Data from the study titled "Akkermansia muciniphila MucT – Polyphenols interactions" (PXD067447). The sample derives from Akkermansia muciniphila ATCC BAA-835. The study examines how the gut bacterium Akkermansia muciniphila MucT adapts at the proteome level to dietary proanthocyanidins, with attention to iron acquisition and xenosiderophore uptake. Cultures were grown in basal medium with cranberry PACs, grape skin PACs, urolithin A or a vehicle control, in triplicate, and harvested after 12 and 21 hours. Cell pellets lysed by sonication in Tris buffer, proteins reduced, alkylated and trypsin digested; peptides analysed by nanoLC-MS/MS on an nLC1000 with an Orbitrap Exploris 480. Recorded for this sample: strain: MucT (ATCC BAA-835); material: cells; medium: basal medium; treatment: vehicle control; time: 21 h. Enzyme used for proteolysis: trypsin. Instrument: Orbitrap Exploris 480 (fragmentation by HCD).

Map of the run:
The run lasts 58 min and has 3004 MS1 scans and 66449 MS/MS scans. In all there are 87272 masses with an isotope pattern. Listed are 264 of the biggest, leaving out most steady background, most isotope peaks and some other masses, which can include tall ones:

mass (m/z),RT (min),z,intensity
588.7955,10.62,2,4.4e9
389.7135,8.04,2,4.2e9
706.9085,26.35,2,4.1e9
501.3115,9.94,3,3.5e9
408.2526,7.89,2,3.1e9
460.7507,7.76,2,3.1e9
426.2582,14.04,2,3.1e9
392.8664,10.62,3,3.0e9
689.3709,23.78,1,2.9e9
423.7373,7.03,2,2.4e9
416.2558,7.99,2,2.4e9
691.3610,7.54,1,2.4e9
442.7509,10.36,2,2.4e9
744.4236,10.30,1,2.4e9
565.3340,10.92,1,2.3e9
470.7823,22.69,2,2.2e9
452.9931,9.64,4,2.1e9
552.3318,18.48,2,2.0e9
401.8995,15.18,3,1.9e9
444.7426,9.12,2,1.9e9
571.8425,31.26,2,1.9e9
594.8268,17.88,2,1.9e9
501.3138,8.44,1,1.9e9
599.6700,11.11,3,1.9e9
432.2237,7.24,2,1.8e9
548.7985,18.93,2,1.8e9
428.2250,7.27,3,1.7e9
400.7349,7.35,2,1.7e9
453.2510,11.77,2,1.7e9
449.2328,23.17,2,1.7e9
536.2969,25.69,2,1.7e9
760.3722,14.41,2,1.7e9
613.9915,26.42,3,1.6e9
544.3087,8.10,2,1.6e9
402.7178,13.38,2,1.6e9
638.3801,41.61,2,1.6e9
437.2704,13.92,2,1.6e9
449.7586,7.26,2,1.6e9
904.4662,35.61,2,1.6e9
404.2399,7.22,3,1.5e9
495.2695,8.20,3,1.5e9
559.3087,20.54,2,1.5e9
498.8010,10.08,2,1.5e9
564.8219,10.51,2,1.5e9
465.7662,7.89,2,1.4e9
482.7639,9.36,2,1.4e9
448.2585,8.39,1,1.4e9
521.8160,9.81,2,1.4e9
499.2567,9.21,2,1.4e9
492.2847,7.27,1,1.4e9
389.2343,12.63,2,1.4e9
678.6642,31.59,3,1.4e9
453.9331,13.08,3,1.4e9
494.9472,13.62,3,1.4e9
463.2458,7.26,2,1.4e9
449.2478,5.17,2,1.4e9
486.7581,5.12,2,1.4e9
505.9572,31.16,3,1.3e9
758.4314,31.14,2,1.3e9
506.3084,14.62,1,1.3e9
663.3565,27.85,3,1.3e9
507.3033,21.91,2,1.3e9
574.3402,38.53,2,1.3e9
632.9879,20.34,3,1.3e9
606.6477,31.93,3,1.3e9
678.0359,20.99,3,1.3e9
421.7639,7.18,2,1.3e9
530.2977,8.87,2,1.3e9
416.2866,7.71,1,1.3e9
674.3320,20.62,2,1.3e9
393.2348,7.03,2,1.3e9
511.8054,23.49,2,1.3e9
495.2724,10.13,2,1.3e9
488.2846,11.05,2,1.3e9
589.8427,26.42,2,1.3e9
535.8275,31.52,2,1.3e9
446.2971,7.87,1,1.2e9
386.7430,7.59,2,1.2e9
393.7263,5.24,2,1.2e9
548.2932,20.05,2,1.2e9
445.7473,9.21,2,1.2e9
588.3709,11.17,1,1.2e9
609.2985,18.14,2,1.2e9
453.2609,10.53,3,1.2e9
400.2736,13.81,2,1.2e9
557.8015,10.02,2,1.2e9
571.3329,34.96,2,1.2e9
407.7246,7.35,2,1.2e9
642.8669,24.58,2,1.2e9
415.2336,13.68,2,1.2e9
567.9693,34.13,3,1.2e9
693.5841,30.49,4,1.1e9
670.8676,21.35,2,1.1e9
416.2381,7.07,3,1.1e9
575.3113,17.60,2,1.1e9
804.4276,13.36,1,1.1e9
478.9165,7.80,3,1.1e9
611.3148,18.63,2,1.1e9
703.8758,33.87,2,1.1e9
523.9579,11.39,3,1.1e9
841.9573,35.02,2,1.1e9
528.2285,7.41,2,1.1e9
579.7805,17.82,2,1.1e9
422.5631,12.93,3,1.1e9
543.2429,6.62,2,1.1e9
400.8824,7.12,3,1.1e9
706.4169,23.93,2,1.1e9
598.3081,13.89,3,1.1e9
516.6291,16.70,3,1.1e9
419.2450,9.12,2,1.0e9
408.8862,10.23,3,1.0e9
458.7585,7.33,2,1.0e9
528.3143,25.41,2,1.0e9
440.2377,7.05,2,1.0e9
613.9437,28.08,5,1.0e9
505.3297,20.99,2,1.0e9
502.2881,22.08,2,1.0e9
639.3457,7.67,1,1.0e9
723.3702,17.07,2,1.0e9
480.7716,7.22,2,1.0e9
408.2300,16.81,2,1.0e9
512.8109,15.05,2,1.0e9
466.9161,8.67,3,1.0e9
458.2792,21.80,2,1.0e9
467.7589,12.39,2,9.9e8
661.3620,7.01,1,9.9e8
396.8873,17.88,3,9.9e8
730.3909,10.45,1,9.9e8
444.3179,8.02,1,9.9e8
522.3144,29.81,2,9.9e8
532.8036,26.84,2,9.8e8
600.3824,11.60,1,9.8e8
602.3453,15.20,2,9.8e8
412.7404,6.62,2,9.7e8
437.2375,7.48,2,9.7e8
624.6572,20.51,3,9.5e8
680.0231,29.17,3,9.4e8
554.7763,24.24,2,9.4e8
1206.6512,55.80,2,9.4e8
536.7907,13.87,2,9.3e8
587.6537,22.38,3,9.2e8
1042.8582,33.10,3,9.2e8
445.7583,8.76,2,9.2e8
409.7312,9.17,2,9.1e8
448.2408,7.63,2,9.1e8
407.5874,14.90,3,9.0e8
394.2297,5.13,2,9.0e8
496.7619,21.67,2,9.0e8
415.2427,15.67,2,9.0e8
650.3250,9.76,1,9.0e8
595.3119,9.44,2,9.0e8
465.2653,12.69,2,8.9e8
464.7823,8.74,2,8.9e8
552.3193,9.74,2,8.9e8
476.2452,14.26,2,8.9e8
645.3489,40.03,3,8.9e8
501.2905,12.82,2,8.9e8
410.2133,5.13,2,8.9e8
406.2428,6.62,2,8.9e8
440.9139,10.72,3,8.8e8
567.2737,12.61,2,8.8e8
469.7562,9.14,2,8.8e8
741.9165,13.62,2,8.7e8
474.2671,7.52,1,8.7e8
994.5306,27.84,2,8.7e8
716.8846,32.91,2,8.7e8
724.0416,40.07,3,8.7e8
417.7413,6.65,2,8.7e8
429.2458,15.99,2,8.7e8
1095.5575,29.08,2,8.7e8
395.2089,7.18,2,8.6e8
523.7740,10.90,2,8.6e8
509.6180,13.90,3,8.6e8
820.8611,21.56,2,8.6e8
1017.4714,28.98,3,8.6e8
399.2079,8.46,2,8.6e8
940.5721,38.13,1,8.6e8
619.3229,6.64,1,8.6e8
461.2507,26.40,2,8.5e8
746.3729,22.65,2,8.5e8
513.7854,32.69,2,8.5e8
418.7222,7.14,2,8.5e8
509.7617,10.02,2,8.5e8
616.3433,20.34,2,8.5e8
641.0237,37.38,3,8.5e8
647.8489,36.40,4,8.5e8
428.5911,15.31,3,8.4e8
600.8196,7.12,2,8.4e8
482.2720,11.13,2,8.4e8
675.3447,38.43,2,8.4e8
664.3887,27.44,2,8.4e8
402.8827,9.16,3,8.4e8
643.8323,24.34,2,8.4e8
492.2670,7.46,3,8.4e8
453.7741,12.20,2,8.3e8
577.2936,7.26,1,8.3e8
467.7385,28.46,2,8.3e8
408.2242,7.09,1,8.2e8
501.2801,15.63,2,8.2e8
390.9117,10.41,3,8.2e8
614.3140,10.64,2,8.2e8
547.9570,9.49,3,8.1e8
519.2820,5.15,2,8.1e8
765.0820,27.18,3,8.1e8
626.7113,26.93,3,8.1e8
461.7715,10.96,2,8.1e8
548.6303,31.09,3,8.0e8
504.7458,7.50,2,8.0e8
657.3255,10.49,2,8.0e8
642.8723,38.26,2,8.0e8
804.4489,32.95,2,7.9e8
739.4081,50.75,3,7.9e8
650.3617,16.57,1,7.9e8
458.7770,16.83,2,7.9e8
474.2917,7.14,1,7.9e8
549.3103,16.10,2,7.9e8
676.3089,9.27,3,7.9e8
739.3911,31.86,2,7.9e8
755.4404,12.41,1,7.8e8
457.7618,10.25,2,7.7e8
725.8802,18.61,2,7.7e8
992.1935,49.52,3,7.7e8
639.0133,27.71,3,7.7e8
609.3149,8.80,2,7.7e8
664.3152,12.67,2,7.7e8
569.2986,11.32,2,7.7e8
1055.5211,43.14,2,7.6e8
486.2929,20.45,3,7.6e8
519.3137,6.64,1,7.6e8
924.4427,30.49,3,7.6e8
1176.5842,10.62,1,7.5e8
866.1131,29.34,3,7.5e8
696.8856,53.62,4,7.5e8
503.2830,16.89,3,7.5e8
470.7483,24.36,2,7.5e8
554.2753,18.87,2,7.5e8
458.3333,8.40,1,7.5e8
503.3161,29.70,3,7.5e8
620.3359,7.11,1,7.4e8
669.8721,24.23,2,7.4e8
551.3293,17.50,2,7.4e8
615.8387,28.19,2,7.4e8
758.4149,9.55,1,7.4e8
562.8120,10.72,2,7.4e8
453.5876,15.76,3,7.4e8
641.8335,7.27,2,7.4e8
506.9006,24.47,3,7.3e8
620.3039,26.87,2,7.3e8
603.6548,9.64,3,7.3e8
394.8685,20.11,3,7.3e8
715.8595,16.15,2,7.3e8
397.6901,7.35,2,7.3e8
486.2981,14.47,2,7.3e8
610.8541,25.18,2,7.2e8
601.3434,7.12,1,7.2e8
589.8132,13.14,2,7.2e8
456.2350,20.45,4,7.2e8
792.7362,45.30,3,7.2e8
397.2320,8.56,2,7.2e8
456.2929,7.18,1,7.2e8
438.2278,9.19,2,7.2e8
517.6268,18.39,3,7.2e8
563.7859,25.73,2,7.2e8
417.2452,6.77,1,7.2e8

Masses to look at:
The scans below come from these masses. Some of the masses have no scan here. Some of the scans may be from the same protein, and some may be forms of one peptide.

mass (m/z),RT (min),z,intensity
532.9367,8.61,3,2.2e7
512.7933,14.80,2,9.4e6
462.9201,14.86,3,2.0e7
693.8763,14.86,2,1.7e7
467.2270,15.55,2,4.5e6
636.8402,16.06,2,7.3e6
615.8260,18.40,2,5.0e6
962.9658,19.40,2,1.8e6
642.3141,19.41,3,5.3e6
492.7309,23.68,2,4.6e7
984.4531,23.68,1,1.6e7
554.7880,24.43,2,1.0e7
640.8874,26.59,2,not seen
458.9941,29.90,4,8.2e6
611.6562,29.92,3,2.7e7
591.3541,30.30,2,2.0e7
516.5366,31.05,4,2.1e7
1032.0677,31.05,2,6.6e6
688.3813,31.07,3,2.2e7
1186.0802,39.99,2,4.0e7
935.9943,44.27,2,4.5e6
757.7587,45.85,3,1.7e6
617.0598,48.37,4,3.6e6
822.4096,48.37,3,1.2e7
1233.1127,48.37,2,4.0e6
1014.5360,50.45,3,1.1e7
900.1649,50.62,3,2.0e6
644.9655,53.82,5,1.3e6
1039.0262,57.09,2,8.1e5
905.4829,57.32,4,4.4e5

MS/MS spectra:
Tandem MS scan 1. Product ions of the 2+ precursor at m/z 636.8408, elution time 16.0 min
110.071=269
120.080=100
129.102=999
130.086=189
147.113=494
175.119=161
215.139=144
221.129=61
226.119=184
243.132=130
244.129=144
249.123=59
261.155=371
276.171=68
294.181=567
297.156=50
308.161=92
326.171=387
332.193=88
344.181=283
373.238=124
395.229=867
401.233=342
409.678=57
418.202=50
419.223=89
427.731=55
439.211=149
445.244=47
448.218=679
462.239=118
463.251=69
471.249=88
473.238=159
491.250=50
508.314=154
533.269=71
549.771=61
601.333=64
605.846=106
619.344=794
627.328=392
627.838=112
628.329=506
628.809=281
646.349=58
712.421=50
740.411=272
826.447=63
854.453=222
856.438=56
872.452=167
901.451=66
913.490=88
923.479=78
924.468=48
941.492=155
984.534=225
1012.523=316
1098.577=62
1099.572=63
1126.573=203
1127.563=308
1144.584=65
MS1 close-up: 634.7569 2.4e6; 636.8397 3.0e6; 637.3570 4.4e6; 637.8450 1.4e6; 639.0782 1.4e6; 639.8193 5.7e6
Call: RMIPEINSANK
Probability: 99%
Runners-up: none in contention
Ions assigned: 129.102: y1-18, 130.086: y1-17, 147.113: y1, 244.129: y2-17, 261.155: y2, 332.193: y3, 373.238: a3, 401.233: b3, 419.223: y4, 427.731: b7^2, 462.239: b8-18^2, 471.249: b8^2, 533.269: y5, 627.328: b5, 627.838: prec-18^2, 628.329: prec-17^2, 646.349: y6, 712.421: a6, 740.411: b6, 854.453: b7, 872.452: y8, 913.490: a8, 923.479: b8-18, 924.468: b8-17, 941.492: b8, 984.534: a9, 1012.523: b9, 1098.577: a10, 1099.572: a10 M+1, 1126.573: b10

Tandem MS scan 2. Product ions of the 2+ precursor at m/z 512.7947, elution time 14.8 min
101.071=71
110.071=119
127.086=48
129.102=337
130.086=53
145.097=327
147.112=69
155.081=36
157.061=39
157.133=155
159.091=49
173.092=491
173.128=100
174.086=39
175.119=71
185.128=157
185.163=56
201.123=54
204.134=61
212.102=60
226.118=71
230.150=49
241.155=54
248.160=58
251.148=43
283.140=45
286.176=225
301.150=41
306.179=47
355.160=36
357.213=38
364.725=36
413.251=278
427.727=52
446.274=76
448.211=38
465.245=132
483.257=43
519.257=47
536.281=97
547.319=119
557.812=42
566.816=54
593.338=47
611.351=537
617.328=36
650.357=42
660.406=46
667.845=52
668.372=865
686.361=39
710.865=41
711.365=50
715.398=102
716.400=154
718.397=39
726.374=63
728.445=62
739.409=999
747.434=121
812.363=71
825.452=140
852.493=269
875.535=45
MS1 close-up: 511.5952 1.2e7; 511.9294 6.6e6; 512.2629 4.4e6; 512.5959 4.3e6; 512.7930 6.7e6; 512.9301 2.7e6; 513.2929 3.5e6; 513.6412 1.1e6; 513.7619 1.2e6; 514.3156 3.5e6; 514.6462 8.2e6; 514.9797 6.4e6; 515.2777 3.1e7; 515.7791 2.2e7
Call: TAIAGPPNVGK
Probability: 99%
Runners-up: none in contention
Ions assigned: 129.102: y1-18, 130.086: y1-17, 145.097: a2, 147.112: y1, 155.081: b2-18, 157.133: int AI-28, 173.092: b2, 185.128: int AI, 204.134: y2, 212.102: int PN, 226.118: int AGP, 286.176: b3, 306.179: y6^2, 357.213: b4, 465.245: int PPNVG, 611.351: y6, 668.372: y7, 739.409: y8, 852.493: y9
Probably mixed in: NSSDQEKSLTGTLR, 3+, precursor 512.59. Ions: 175.119: y1, 446.274: y4, 547.319: y5, 660.406: y6, 747.434: y7, 875.535: y8

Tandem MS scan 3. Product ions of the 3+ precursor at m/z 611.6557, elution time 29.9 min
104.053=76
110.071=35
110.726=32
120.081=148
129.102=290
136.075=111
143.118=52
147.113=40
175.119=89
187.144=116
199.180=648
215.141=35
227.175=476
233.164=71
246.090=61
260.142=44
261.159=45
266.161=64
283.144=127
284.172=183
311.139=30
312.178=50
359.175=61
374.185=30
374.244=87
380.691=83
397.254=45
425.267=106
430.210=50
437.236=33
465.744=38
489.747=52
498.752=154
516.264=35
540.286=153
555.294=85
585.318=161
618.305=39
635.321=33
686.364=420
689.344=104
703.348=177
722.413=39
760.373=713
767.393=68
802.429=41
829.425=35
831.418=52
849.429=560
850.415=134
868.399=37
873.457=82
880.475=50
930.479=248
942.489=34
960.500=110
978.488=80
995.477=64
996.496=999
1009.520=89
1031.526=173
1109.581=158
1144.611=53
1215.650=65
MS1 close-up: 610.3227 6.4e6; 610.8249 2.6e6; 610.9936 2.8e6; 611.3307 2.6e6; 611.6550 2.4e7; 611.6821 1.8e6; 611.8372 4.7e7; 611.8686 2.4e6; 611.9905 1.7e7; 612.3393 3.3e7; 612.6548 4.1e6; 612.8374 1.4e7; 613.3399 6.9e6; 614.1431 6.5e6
Call: MKNMIALTGIGYDIHR
Probability: 99%
Runners-up: none in contention
Ions assigned: 104.053: immonium M, 110.071: immonium H, 136.075: immonium Y, 175.119: y1, 260.142: b2, 312.178: y2, 359.175: int NMI, 374.185: b3, 380.691: y6^2, 425.267: y3, 430.210: int NMIA, 437.236: y7^2, 465.744: y8^2, 516.264: y9^2, 540.286: y4, 618.305: b5, 689.344: b6, 703.348: y5, 760.373: y6, 802.429: b7, 873.457: y7, 930.479: y8, 942.489: b9-18, 960.500: b9, 1031.526: y9, 1144.611: y10, 1215.650: y11
Probably mixed in: ILFYTGMIHK, 2+, precursor 611.84. Ions: 147.113: y1, 227.175: b2, 284.172: y2, 374.244: b3, 397.254: y3, 585.318: y5, 686.364: y6, 849.429: y7, 996.496: y8, 1109.581: y9

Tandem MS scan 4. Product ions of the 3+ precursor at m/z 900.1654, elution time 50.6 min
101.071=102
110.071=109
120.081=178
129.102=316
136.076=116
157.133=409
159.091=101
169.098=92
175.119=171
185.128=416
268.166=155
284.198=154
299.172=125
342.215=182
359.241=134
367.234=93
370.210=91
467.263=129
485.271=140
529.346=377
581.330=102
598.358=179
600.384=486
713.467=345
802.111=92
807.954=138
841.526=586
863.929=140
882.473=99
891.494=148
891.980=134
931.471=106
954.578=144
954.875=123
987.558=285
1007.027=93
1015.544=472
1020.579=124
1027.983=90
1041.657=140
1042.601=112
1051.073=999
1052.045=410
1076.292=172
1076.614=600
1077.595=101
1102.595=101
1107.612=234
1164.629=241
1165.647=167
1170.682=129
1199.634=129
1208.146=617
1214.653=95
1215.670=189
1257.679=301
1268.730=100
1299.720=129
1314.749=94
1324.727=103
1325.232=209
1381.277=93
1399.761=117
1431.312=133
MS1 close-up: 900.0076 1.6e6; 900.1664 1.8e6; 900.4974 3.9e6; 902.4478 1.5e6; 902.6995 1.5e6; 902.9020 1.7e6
Call: AIVSNIAGTTRDTVEESIQLAGLALR
Probability: 99%
Runners-up: none in contention
Ions assigned: 101.071: immonium Q, 157.133: a2, 175.119: y1, 185.128: b2, 284.198: b3, 299.172: int NIA, 342.215: y3-17, 359.241: y3, 370.210: int QLAG, 467.263: b5-18, 485.271: b5, 529.346: y5, 581.330: b6-17, 598.358: b6, 600.384: y6, 713.467: y7, 841.526: y8, 863.929: b17-18^2, 1007.027: y19-17^2, 1015.544: y19^2, 1041.657: y10, 1051.073: y20^2, 1107.612: y21^2, 1164.629: y22^2, 1170.682: y11, 1199.634: b12, 1208.146: y23^2, 1257.679: y24^2, 1299.720: y12, 1399.761: b14

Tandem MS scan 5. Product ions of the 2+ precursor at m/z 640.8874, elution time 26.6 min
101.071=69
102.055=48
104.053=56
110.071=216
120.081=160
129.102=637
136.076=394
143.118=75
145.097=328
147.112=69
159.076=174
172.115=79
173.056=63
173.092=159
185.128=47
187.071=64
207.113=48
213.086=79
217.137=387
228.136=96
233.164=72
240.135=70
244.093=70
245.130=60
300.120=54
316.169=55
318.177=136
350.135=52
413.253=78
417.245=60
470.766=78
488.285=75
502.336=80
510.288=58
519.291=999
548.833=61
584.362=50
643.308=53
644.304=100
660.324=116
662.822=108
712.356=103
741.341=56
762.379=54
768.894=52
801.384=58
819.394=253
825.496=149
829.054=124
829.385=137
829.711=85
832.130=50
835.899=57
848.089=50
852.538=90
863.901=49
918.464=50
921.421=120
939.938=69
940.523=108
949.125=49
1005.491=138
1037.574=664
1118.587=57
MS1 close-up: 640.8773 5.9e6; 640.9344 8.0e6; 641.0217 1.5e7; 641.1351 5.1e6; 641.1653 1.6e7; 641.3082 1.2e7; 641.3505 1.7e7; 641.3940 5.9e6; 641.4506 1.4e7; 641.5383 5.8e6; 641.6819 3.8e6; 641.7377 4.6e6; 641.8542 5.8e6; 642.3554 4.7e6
Call: IAMIHVDKLLK
Probability: 90%
Runners-up: none in contention
Ions assigned: 104.053: immonium M, 110.071: immonium H, 129.102: y1-18, 147.112: y1, 185.128: b2, 316.169: b3, 548.833: y9^2, 852.538: y7
Probably mixed in: MIPDSVHLLTR, 2+, precursor 641.35. Ions: 245.130: b2, 502.336: y4, 643.308: b6, 825.496: y7, 940.523: y8, 1037.574: y9

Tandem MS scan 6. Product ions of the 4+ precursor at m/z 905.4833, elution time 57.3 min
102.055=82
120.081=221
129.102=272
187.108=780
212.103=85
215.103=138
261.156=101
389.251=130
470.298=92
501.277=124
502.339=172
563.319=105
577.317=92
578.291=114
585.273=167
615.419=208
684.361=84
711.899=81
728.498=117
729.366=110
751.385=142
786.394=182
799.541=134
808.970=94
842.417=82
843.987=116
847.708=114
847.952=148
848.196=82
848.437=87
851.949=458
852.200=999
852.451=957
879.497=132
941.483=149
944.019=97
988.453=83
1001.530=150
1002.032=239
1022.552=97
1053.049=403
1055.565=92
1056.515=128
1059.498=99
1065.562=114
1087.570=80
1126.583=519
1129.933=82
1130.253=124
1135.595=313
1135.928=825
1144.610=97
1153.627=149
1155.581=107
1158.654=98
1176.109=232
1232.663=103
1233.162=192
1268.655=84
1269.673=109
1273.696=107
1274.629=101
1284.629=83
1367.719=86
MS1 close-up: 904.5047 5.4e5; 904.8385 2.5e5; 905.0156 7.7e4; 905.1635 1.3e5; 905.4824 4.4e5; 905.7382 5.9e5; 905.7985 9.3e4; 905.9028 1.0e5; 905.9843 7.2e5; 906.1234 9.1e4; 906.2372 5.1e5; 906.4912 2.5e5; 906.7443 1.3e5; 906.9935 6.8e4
Call: none found

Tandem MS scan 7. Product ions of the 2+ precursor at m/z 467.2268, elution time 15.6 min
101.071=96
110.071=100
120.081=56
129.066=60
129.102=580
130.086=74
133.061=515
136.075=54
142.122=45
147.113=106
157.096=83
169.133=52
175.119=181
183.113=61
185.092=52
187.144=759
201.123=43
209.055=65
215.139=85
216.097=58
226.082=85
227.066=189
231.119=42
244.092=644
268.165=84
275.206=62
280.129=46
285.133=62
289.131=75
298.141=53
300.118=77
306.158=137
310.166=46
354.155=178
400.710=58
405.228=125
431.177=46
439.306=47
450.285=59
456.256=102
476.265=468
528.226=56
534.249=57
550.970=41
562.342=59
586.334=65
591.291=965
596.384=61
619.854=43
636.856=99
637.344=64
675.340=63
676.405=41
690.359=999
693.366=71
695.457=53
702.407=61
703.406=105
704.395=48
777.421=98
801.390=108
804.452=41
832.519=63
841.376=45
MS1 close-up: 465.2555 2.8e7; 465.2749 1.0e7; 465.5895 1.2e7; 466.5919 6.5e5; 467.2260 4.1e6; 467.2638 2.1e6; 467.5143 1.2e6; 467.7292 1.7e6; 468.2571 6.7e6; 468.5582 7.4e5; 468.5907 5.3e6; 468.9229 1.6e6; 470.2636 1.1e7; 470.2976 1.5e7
Call: DQVDAVMR
Probability: 99%
Runners-up: none in contention
Ions assigned: 101.071: immonium Q, 175.119: y1, 216.097: a2, 226.082: b2-18, 227.066: b2-17, 244.092: b2, 289.131: y2-17, 306.158: y2, 400.710: y7-18^2, 405.228: y3, 476.265: y4, 591.291: y5, 690.359: y6, 801.390: y7-17

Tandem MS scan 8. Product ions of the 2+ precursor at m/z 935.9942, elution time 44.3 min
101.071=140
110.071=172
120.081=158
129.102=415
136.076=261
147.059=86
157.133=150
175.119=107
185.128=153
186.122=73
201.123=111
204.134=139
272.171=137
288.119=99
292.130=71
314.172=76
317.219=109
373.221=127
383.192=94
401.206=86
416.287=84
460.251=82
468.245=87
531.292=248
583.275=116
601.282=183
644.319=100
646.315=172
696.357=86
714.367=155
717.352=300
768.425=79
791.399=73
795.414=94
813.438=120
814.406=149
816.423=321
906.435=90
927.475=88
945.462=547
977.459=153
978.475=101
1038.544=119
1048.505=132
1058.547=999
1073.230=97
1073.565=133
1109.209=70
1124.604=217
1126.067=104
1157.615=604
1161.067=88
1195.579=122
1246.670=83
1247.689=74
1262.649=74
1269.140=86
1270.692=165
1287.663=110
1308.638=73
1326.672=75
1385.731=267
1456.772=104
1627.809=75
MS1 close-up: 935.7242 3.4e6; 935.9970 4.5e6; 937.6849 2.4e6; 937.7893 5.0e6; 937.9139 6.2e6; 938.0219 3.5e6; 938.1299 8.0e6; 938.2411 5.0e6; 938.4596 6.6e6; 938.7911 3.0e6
Call: ALETADLVLEVADASTPR
Probability: 99%
Runners-up: none in contention
Ions assigned: 157.133: a2, 175.119: y1, 185.128: b2, 272.171: y2, 288.119: int TAD, 314.172: b3, 373.221: y3, 401.206: int TADL, 460.251: y4, 468.245: b5-18, 531.292: y5, 583.275: b6-18, 601.282: b6, 646.315: y6, 696.357: b7-18, 714.367: b7, 717.352: y7, 813.438: b8, 816.423: y8, 927.475: prec-17^2, 945.462: y9, 1058.547: y10, 1157.615: y11, 1270.692: y12, 1385.731: y13, 1456.772: y14

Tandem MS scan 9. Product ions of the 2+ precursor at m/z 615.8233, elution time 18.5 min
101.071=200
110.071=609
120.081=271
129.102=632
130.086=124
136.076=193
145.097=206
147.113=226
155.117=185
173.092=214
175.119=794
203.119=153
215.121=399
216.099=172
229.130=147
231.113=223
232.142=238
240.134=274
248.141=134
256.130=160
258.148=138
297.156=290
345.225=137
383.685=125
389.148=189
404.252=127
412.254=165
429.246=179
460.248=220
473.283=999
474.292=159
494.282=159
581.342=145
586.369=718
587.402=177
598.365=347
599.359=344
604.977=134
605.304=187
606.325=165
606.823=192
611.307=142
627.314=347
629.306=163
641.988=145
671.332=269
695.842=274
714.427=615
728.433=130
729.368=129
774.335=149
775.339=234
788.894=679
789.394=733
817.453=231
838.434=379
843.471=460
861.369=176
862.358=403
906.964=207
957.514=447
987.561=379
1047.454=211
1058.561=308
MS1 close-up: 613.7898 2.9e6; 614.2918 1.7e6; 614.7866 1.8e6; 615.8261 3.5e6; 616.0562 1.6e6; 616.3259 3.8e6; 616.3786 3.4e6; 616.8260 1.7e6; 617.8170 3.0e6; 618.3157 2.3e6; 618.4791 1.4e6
Call: ATTNEQLGALGR
Probability: 99%
Runners-up: none in contention
Ions assigned: 101.071: immonium Q, 145.097: a2, 173.092: b2, 175.119: y1, 232.142: y2, 256.130: b3-18, 345.225: y3, 473.283: y5, 586.369: y6, 606.823: prec-18^2, 714.427: y7, 843.471: y8, 957.514: y9, 1058.561: y10

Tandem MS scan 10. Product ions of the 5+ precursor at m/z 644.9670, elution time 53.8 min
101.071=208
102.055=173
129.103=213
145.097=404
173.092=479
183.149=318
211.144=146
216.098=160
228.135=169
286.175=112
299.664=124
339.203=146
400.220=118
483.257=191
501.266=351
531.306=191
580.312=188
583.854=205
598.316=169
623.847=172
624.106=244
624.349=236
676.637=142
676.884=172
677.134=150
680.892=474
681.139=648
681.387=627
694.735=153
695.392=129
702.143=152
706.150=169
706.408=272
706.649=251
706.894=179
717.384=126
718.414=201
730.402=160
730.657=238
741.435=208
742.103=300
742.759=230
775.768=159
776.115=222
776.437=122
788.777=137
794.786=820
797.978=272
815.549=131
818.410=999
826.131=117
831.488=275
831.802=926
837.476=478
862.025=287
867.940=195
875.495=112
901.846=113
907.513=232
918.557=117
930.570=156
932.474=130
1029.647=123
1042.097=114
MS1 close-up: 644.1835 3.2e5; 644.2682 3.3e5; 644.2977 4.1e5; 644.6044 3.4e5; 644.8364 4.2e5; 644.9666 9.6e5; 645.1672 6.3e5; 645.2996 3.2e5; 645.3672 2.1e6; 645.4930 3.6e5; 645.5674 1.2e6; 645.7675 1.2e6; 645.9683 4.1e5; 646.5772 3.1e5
Call: TAINTPIQGTAADMIKIAMIHVDKLLKGTR
Probability: 99%
Runners-up: none in contention
Ions assigned: 101.071: immonium Q, 145.097: a2, 173.092: b2, 286.175: b3, 339.203: int PIQ, 400.220: b4, 483.257: b5-18, 501.266: b5, 580.312: b6-18, 583.854: y10^2, 598.316: b6, 694.735: y18^3, 718.414: y19^3, 741.435: y13^2, 742.103: y20^3, 775.768: y21^3, 794.786: y22^3, 797.978: y14^2, 815.549: y7, 837.476: y23^3, 862.025: y15^2, 907.513: y25^3, 918.557: y16^2, 930.570: y8, 1029.647: y9

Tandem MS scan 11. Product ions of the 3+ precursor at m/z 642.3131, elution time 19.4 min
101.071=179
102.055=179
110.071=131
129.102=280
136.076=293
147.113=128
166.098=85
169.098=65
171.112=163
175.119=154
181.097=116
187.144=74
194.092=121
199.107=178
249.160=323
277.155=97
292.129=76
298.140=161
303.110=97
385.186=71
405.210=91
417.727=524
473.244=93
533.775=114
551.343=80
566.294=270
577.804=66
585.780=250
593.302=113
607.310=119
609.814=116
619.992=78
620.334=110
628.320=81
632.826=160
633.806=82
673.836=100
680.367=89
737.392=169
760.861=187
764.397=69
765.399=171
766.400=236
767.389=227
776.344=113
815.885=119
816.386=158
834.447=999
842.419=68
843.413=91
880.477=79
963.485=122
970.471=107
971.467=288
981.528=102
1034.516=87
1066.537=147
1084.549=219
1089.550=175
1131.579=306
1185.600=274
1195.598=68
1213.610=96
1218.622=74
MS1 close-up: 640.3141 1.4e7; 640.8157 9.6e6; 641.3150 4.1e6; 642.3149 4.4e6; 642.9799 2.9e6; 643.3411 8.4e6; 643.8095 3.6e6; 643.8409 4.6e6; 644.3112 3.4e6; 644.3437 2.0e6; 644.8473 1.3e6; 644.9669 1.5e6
Call: LYQC(+71.04)GASPAEPGEFTKR
Probability: 90%
Runners-up: none in contention
Ions assigned: 101.071: immonium Q, 102.055: immonium E, 136.076: immonium Y, 169.098: int PA, 175.119: y1, 249.160: a2, 277.155: b2, 292.129: int YQ, 298.140: int PAE, 303.110: int QC(+71.04), 405.210: b3, 417.727: y7^2, 473.244: y8-18^2, 566.294: y10^2, 609.814: y11^2, 673.836: y13^2, 680.367: y5, 737.392: y6, 760.861: y14^2, 776.344: b7-18, 815.885: y15-18^2, 816.386: y15-17^2, 834.447: y7, 963.485: y8, 1034.516: y9, 1131.579: y10, 1218.622: y11

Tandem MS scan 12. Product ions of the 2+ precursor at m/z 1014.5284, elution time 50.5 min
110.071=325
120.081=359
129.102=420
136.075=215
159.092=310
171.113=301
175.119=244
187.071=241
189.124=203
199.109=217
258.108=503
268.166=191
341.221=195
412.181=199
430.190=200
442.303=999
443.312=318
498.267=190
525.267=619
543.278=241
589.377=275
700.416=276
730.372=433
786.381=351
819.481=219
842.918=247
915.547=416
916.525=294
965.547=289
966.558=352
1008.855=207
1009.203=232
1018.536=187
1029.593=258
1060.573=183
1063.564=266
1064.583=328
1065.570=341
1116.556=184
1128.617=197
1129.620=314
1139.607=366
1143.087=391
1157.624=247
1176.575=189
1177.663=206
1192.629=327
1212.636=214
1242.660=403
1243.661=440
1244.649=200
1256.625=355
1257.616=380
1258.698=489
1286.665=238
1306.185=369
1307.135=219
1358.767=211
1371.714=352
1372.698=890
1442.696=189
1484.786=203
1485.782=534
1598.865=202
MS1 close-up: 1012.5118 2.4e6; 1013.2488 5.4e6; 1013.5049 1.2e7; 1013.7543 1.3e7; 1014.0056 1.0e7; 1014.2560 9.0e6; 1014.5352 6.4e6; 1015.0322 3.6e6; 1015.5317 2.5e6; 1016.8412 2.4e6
Call: GEAATLIENYFTQFPVVK isolated at M+1
Probability: 99%
Runners-up: none in contention
Ions assigned: 120.081: immonium F, 129.102: y1-18, 136.075: immonium Y, 187.071: b2, 258.108: b3, 412.181: b5-18, 430.190: b5, 442.303: y4, 525.267: b6-18, 543.278: b6, 589.377: y5, 700.416: y6-17, 965.547: y8, 966.558: y8 M+1, 1128.617: y9, 1129.620: y9 M+1, 1242.660: y10, 1243.661: y10 M+1, 1371.714: y11, 1484.786: y12, 1485.782: y12 M+1

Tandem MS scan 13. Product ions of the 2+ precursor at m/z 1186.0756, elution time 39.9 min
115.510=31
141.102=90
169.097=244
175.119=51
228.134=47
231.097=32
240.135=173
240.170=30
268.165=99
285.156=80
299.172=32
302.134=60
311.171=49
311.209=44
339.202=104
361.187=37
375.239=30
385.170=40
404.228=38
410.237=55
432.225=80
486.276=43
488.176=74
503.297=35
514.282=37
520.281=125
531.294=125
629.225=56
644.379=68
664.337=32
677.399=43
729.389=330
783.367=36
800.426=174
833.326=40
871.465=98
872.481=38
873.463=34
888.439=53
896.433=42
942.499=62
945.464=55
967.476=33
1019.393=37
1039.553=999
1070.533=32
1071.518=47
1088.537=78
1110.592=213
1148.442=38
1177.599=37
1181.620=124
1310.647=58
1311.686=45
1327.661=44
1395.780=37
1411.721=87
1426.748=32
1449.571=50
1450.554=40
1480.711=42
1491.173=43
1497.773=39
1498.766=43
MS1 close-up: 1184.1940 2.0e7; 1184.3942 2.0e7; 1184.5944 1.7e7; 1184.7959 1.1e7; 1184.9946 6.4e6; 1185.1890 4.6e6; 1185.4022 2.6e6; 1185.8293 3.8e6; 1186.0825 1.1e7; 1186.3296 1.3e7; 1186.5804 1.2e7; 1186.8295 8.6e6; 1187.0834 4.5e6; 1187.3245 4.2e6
Call: none found

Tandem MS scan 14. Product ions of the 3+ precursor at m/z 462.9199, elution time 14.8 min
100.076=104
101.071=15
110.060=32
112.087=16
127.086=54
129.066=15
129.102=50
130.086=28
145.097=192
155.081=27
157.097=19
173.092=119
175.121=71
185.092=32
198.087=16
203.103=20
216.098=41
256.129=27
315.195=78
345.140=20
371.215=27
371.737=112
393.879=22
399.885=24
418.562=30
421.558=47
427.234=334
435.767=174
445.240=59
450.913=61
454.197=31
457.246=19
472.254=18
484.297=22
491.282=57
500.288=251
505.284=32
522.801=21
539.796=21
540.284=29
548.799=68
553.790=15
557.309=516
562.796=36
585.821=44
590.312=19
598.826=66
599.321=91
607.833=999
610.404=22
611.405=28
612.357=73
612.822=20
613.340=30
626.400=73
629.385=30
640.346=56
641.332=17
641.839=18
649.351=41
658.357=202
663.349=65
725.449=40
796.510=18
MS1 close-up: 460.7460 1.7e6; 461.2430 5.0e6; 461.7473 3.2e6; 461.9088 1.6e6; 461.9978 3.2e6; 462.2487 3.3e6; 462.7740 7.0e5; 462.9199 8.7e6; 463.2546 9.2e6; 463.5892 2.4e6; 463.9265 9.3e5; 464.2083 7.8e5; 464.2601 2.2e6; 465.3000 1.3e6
Compared with scan 9, the neutral mass is about 156.11 Da heavier. Recurring here: scan 9's b2 and y1. Shifted by that mass: that scan's y5 to 629.385 (y6 here).
Call: ATTNEQLGALGRR
Probability: 99%
Runners-up: none in contention
Ions assigned: 101.071: immonium Q, 112.087: immonium R-17, 129.066: int GA, 145.097: a2, 155.081: b2-18, 173.092: b2, 175.121: y1, 185.092: int TT-18, 198.087: int TN-18, 203.103: int TT, 216.098: int TN, 256.129: b3-18, 315.195: y6^2, 345.140: int TNE, 371.215: y3-17, 371.737: y7^2, 435.767: y8^2, 457.246: prec-17^3, 484.297: y4-17, 491.282: y9-18^2, 500.288: y9^2, 548.799: y10-17^2, 557.309: y10^2, 598.826: y11-18^2, 599.321: y11-17^2, 607.833: y11^2, 612.357: y6-17, 629.385: y6, 649.351: y12-18^2, 658.357: y12^2

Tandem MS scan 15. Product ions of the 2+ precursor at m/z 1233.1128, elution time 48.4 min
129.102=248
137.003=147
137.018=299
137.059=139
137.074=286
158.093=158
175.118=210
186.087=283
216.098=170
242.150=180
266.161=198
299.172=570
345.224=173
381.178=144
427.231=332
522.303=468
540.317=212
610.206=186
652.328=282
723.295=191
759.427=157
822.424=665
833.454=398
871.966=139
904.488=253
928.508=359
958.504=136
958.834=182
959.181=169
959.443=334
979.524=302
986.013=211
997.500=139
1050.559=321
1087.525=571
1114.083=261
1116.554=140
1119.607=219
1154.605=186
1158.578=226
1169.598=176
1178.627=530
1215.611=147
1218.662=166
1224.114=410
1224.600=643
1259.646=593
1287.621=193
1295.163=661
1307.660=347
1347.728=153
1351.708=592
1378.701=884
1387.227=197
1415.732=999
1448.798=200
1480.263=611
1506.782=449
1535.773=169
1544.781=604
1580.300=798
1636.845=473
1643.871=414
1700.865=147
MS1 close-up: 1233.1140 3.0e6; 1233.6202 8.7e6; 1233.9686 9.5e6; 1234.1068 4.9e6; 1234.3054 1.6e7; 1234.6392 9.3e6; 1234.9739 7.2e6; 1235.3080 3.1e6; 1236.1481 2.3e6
Call: SFMEDLVHKAEQAGYAETLLGR
Probability: 99%
Runners-up: none in contention
Ions assigned: 158.093: y1-17, 175.118: y1, 266.161: int HK, 345.224: y3, 610.206: b5, 723.295: b6, 759.427: y7, 822.424: y15^2, 871.966: y16^2, 904.488: y8-18, 928.508: y17^2, 959.443: b8, 979.524: y9, 986.013: y18^2, 1050.559: y10, 1087.525: b9, 1158.578: b10, 1178.627: y11, 1224.114: prec-18^2, 1224.600: prec-17^2, 1287.621: b11, 1307.660: y12, 1378.701: y13, 1506.782: y14, 1643.871: y15
Probably mixed in: NALQLAEEGALAYQSSFDLTKTEVSKAPVDSFIR, 3+, precursor 1233.64. Ions: 186.087: b2, 299.172: b3, 427.231: b4, 522.303: y4, 540.317: b5, 833.454: y7, 997.500: b10, 1347.728: y12

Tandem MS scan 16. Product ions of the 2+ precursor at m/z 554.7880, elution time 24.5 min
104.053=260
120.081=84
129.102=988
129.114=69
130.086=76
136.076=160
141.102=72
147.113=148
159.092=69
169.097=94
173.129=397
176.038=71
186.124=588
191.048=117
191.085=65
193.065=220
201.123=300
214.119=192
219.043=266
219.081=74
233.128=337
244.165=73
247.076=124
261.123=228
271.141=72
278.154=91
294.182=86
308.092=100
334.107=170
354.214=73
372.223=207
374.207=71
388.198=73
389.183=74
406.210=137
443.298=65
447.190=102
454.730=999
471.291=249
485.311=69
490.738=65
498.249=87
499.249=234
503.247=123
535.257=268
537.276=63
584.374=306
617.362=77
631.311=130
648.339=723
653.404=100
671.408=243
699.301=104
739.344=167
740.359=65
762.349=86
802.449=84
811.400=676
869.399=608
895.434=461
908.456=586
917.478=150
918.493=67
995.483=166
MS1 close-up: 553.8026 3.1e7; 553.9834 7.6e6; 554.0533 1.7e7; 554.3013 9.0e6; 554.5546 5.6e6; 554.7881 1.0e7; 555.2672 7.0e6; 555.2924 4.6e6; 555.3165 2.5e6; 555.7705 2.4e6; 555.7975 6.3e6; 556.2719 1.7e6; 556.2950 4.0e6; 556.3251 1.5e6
Call: ISPYLEQMK
Probability: 99%
Runners-up: none in contention
Ions assigned: 104.053: immonium M, 129.102: y1-18, 130.086: y1-17, 136.076: immonium Y, 147.113: y1, 173.129: a2, 201.123: b2, 261.123: y2-17, 278.154: y2, 374.207: int PYL, 388.198: y3-18, 389.183: y3-17, 406.210: y3, 454.730: y7^2, 498.249: y8^2, 503.247: int PYLE, 535.257: y4, 631.311: y5-17, 648.339: y5, 762.349: int PYLEQM, 811.400: y6, 908.456: y7, 995.483: y8
Probably mixed in: SGKVVLSMDCA, 2+, precursor 555.27. Ions: 193.065: y2, 308.092: y3, 372.223: b4, 471.291: b5, 584.374: b6, 671.408: b7, 802.449: b8, 917.478: b9

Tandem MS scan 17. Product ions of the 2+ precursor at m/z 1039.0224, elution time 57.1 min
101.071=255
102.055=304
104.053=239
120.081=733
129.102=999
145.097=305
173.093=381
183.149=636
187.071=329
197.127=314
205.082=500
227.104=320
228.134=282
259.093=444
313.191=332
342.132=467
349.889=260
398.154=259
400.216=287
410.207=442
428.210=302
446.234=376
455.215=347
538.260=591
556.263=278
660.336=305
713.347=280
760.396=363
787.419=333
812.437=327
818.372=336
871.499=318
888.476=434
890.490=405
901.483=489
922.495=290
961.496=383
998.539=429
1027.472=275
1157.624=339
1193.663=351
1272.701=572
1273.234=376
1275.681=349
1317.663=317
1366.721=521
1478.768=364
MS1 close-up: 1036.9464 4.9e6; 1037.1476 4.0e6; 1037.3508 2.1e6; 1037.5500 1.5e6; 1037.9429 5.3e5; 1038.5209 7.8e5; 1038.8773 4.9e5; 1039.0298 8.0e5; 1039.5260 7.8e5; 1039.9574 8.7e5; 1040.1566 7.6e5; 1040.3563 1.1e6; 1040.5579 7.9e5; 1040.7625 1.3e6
Call: EGIAAFAVAAILMPEDLTM(+15.99)P isolated at M+1
Probability: 40%
Runners-up: EGIAAFAVAAILM(+15.99)PEDLTMP isolated at M+1, probability 15%
These differ only in where the modification sits.
Ions assigned for the leading candidate: 102.055: a1, 104.053: immonium M, 120.081: immonium F, 187.071: b2, 660.336: b7, 812.437: b9-18, 818.372: y7, 901.483: b10, 1317.663: y12

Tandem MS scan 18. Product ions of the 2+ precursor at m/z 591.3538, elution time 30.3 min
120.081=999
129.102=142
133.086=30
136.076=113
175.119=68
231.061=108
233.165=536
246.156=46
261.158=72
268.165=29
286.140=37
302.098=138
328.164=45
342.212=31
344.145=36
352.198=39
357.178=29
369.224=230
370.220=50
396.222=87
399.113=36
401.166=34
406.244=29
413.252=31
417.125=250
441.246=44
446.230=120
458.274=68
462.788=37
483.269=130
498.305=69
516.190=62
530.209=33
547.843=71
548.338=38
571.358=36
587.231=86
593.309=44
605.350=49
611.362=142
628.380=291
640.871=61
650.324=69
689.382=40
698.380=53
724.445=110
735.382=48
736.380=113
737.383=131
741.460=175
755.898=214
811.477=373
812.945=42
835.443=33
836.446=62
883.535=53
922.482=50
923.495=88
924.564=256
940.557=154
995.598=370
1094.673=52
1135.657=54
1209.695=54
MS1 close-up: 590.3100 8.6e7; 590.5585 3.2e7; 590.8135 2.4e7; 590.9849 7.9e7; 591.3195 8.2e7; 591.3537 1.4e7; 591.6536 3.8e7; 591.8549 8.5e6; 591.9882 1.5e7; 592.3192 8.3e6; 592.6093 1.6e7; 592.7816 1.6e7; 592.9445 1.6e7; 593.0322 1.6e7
Call: GALGAALGISPVR
Probability: 99%
Runners-up: none in contention
Ions assigned: 175.119: y1, 352.198: b5-18, 413.252: a6, 441.246: b6, 458.274: y4, 571.358: y5, 611.362: b8, 628.380: y6, 724.445: b9, 741.460: y7, 811.477: b10, 883.535: y9, 940.557: y10
Probably mixed in: FLDDADVALSLKNPPR, 3+, precursor 590.99. Ions: 261.158: b2, 369.224: y3, 483.269: y4, 924.564: y8, 995.598: y9, 1094.673: y10, 1209.695: y11

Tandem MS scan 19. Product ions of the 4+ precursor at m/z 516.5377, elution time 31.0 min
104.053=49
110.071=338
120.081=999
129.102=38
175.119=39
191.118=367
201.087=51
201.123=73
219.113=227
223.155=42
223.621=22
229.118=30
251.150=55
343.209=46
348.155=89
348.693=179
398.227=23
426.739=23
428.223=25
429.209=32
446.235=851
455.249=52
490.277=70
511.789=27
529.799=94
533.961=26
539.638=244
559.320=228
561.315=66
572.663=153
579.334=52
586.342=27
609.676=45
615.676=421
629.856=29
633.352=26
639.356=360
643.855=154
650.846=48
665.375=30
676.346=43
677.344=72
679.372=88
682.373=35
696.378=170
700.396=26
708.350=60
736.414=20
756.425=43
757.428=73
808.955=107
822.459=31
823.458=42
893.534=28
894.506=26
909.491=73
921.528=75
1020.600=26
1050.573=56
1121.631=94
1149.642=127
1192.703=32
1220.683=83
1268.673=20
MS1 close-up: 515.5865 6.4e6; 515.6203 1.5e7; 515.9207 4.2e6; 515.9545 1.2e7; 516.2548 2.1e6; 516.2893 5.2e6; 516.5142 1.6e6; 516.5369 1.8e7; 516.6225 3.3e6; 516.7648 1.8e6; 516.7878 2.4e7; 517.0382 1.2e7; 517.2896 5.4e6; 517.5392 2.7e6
Call: FAEVPRPLMLGGVHIPSSR
Probability: 99%
Runners-up: none in contention
Ions assigned: 104.053: immonium M, 110.071: immonium H, 120.081: immonium F, 175.119: y1, 191.118: a2, 201.087: int AE, 201.123: int EV-28, 219.113: b2, 223.155: int HI-28, 223.621: y4^2, 229.118: int EV, 251.150: int HI, 348.155: b3, 348.693: y6^2, 398.227: y7^2, 426.739: y8^2, 428.223: y4-18, 429.209: b4-18, 446.235: y4, 455.249: y9^2, 511.789: y10^2, 539.638: y15^3, 559.320: y5, 572.663: y16^3, 615.676: y17^3, 639.356: y18^3, 682.373: y13^2, 696.378: y6, 808.955: y15^2, 909.491: y9, 1268.673: b12
Probably mixed in: TGIKAGIDIDAFAPR, 3+, precursor 515.62. Ions: 343.209: y3, 490.277: y4, 561.315: y5, 756.425: b8

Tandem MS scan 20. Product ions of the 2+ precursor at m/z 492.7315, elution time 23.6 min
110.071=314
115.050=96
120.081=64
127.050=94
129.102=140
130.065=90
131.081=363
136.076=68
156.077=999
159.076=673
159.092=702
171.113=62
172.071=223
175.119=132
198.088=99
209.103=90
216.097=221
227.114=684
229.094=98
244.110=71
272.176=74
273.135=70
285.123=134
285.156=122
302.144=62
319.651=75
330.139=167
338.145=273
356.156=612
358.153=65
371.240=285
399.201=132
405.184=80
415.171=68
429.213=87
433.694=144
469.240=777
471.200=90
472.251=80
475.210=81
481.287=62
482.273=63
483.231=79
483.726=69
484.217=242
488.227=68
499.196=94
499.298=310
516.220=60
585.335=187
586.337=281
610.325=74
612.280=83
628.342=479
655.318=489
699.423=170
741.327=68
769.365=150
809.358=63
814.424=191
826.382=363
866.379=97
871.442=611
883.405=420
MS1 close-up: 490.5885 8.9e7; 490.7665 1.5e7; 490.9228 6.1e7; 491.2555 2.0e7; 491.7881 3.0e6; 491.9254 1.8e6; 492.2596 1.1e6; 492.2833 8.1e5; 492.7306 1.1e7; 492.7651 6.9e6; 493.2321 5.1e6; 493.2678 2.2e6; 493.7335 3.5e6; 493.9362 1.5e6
Call: TGGNWLEAH
Probability: 99%
Runners-up: none in contention
Ions assigned: 110.071: immonium H, 115.050: int GG, 131.081: a2, 156.077: y1, 159.076: b2, 159.092: immonium W, 172.071: int GN, 198.088: b3-18, 209.103: y2-18, 216.097: b3, 227.114: y2, 229.094: int GGN, 302.144: a4, 330.139: b4, 338.145: y3-18, 356.156: y3, 358.153: int GNW, 405.184: y7-17^2, 415.171: int GGNW, 429.213: int WLE, 433.694: y8-17^2, 469.240: y4, 483.726: prec-18^2, 484.217: prec-17^2, 488.227: a5, 499.196: b5-17, 516.220: b5, 612.280: b6-17, 655.318: y5, 769.365: y6, 809.358: y7-17, 826.382: y7, 866.379: y8-17, 883.405: y8
Probably mixed in: LGWEQPVR, 2+, precursor 492.77. Ions: 171.113: b2, 175.119: y1, 371.240: y3, 499.298: y4, 628.342: y5, 814.424: y6, 871.442: y7

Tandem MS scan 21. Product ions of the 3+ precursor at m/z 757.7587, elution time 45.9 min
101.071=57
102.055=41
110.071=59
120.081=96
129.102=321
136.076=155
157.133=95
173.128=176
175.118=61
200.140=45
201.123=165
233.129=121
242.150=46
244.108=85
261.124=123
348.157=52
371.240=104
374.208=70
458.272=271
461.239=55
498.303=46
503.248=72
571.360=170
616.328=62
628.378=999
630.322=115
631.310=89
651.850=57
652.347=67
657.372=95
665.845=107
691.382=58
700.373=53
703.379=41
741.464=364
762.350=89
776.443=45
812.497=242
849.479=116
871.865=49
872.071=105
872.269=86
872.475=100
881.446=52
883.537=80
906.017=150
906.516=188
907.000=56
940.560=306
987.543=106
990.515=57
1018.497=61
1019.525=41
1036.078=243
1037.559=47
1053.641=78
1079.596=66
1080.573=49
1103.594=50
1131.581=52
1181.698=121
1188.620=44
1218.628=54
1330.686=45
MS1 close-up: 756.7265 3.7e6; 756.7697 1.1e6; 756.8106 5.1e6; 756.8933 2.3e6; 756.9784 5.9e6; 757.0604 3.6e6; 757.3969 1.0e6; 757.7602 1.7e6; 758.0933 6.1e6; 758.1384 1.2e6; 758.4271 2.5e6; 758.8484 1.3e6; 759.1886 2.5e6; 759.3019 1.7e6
Against scan 18, the neutral mass is about 1089.56 Da heavier. The peaks in common include scan 18's y1, y4, y5, y6, y7, y9 and y10.
Call: ISPYLEQMKGALGAALGISPVR
Probability: 99%
Runners-up: none in contention
Ions assigned: 101.071: immonium Q, 102.055: immonium E, 136.076: immonium Y, 173.128: a2, 175.118: y1, 201.123: b2, 233.129: int PY-28, 242.150: int GAL, 261.124: int PY, 348.157: int SPY, 371.240: y3, 374.208: int PYL, 458.272: y4, 461.239: b4, 503.248: int PYLE, 571.360: y5, 628.378: y6, 631.310: int PYLEQ, 703.379: b6, 741.464: y7, 762.350: int PYLEQM, 776.443: y16-17^2, 812.497: y8, 849.479: y17^2, 883.537: y9, 906.017: y18^2, 906.516: y18^2 M+1, 940.560: y10, 987.543: y19^2, 1036.078: y20^2, 1053.641: y11, 1079.596: y21^2, 1181.698: y13, 1218.628: b11

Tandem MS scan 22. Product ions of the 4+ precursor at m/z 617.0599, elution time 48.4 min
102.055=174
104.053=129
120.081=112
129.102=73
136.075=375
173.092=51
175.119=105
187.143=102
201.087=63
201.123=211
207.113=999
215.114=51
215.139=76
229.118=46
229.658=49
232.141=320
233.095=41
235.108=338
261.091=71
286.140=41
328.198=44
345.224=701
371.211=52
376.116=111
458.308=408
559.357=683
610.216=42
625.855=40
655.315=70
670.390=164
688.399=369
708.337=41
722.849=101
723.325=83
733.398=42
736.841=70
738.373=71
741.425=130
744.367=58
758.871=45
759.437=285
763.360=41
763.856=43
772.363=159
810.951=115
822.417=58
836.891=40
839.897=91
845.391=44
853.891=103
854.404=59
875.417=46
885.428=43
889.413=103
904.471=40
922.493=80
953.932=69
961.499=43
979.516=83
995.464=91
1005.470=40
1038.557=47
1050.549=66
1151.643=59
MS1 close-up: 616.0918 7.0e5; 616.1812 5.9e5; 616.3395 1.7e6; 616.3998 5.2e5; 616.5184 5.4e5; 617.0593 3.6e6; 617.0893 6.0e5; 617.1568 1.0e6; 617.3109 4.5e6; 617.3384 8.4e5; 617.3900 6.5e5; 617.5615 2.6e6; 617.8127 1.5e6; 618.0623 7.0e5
Same neutral mass as scan 15, in a different charge state and at about the same time. Shared peaks include scan 15's b5, y1, y3, y7, y9, y10 and y15^2.
Call: SFMEDLVHKAEQAGYAETLLGR
Probability: 99%
Runners-up: none in contention
Ions assigned: 102.055: immonium E, 104.053: immonium M, 120.081: immonium F, 136.075: immonium Y, 173.092: int AE-28, 175.119: y1, 187.143: int TL-28, 201.087: int AE, 201.123: int DL-28, 207.113: a2, 215.114: y2-17, 215.139: int TL, 229.118: int DL, 229.658: y4^2, 232.141: y2, 233.095: int ME-28, 235.108: b2, 261.091: int ME, 328.198: y3-17, 345.224: y3, 371.211: y7-18^2, 376.116: int MED, 458.308: y4, 559.357: y5, 610.216: b5, 670.390: y6-18, 688.399: y6, 708.337: b12^2, 741.425: y7-18, 744.367: y20^3, 759.437: y7, 763.360: b14-18^2, 763.856: b14-17^2, 772.363: b14^2, 822.417: y15^2, 845.391: b15-17^2, 853.891: b15^2, 889.413: b16^2, 922.493: y8, 953.932: b17^2, 961.499: y9-18, 979.516: y9, 995.464: b18-18^2, 1050.549: y10

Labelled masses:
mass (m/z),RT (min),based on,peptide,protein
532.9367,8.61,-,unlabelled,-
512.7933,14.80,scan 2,TAIAGPPNVGK,mnmE
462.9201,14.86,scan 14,ATTNEQLGALGRR,ispF
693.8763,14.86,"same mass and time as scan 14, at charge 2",ATTNEQLGALGRR,ispF
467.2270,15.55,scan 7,DQVDAVMR,polA
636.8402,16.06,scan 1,RMIPEINSANK,polA
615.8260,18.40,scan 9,ATTNEQLGALGR,ispF
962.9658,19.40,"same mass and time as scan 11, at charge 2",LYQC(+71.04)GASPAEPGEFTKR,mnmE
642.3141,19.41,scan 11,LYQC(+71.04)GASPAEPGEFTKR,mnmE
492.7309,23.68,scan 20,TGGNWLEAH,polA
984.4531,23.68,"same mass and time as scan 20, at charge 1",TGGNWLEAH,polA
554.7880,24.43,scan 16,ISPYLEQMK,ispF
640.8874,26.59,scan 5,IAMIHVDKLLK,polA
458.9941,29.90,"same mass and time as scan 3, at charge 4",MKNMIALTGIGYDIHR,ispF
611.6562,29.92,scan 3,MKNMIALTGIGYDIHR,ispF
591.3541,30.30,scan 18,GALGAALGISPVR,ispF
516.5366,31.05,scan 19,FAEVPRPLMLGGVHIPSSR,ispF
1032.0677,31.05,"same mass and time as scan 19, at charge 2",FAEVPRPLMLGGVHIPSSR,ispF
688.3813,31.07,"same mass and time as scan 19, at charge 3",FAEVPRPLMLGGVHIPSSR,ispF
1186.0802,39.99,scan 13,unlabelled,-
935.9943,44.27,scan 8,ALETADLVLEVADASTPR,mnmE
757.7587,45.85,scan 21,ISPYLEQMKGALGAALGISPVR,ispF
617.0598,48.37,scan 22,SFMEDLVHKAEQAGYAETLLGR,polA
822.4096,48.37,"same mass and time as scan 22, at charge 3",SFMEDLVHKAEQAGYAETLLGR,polA
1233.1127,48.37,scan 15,SFMEDLVHKAEQAGYAETLLGR,polA
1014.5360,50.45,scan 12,GEAATLIENYFTQFPVVK isolated at M+1,polA
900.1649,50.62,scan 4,AIVSNIAGTTRDTVEESIQLAGLALR,mnmE
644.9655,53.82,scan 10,TAINTPIQGTAADMIKIAMIHVDKLLKGTR,polA
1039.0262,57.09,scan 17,EGIAAFAVAAILMPEDLTM(+15.99)P isolated at M+1 (only a guess),"ispF, if the peptide is right"
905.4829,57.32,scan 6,unlabelled,-

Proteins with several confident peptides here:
- Scans 1, 5, 7, 10, 12, 15, 20 and 22: 7 peptides of DNA polymerase I (polA, B2UNN5). These scans cover residues 765-772, 800-839, 841-851, 860-889 and 937-945 of its 945 residues.
- Scans 2, 4, 8 and 11: 4 peptides of tRNA modification GTPase MnmE (mnmE, B2UPK5). These scans cover residues 102-118, 223-233, 246-271 and 296-313 of its 449 residues.
- Scans 3, 9, 14, 16, 18, 19 and 21: 7 peptides of 2-C-methyl-D-erythritol 2,4-cyclodiphosphate synthase (ispF, B2URI3). These scans cover residues 1-35, 111-132 and 137-149 of its 169 residues. Scan 17 may belong here too.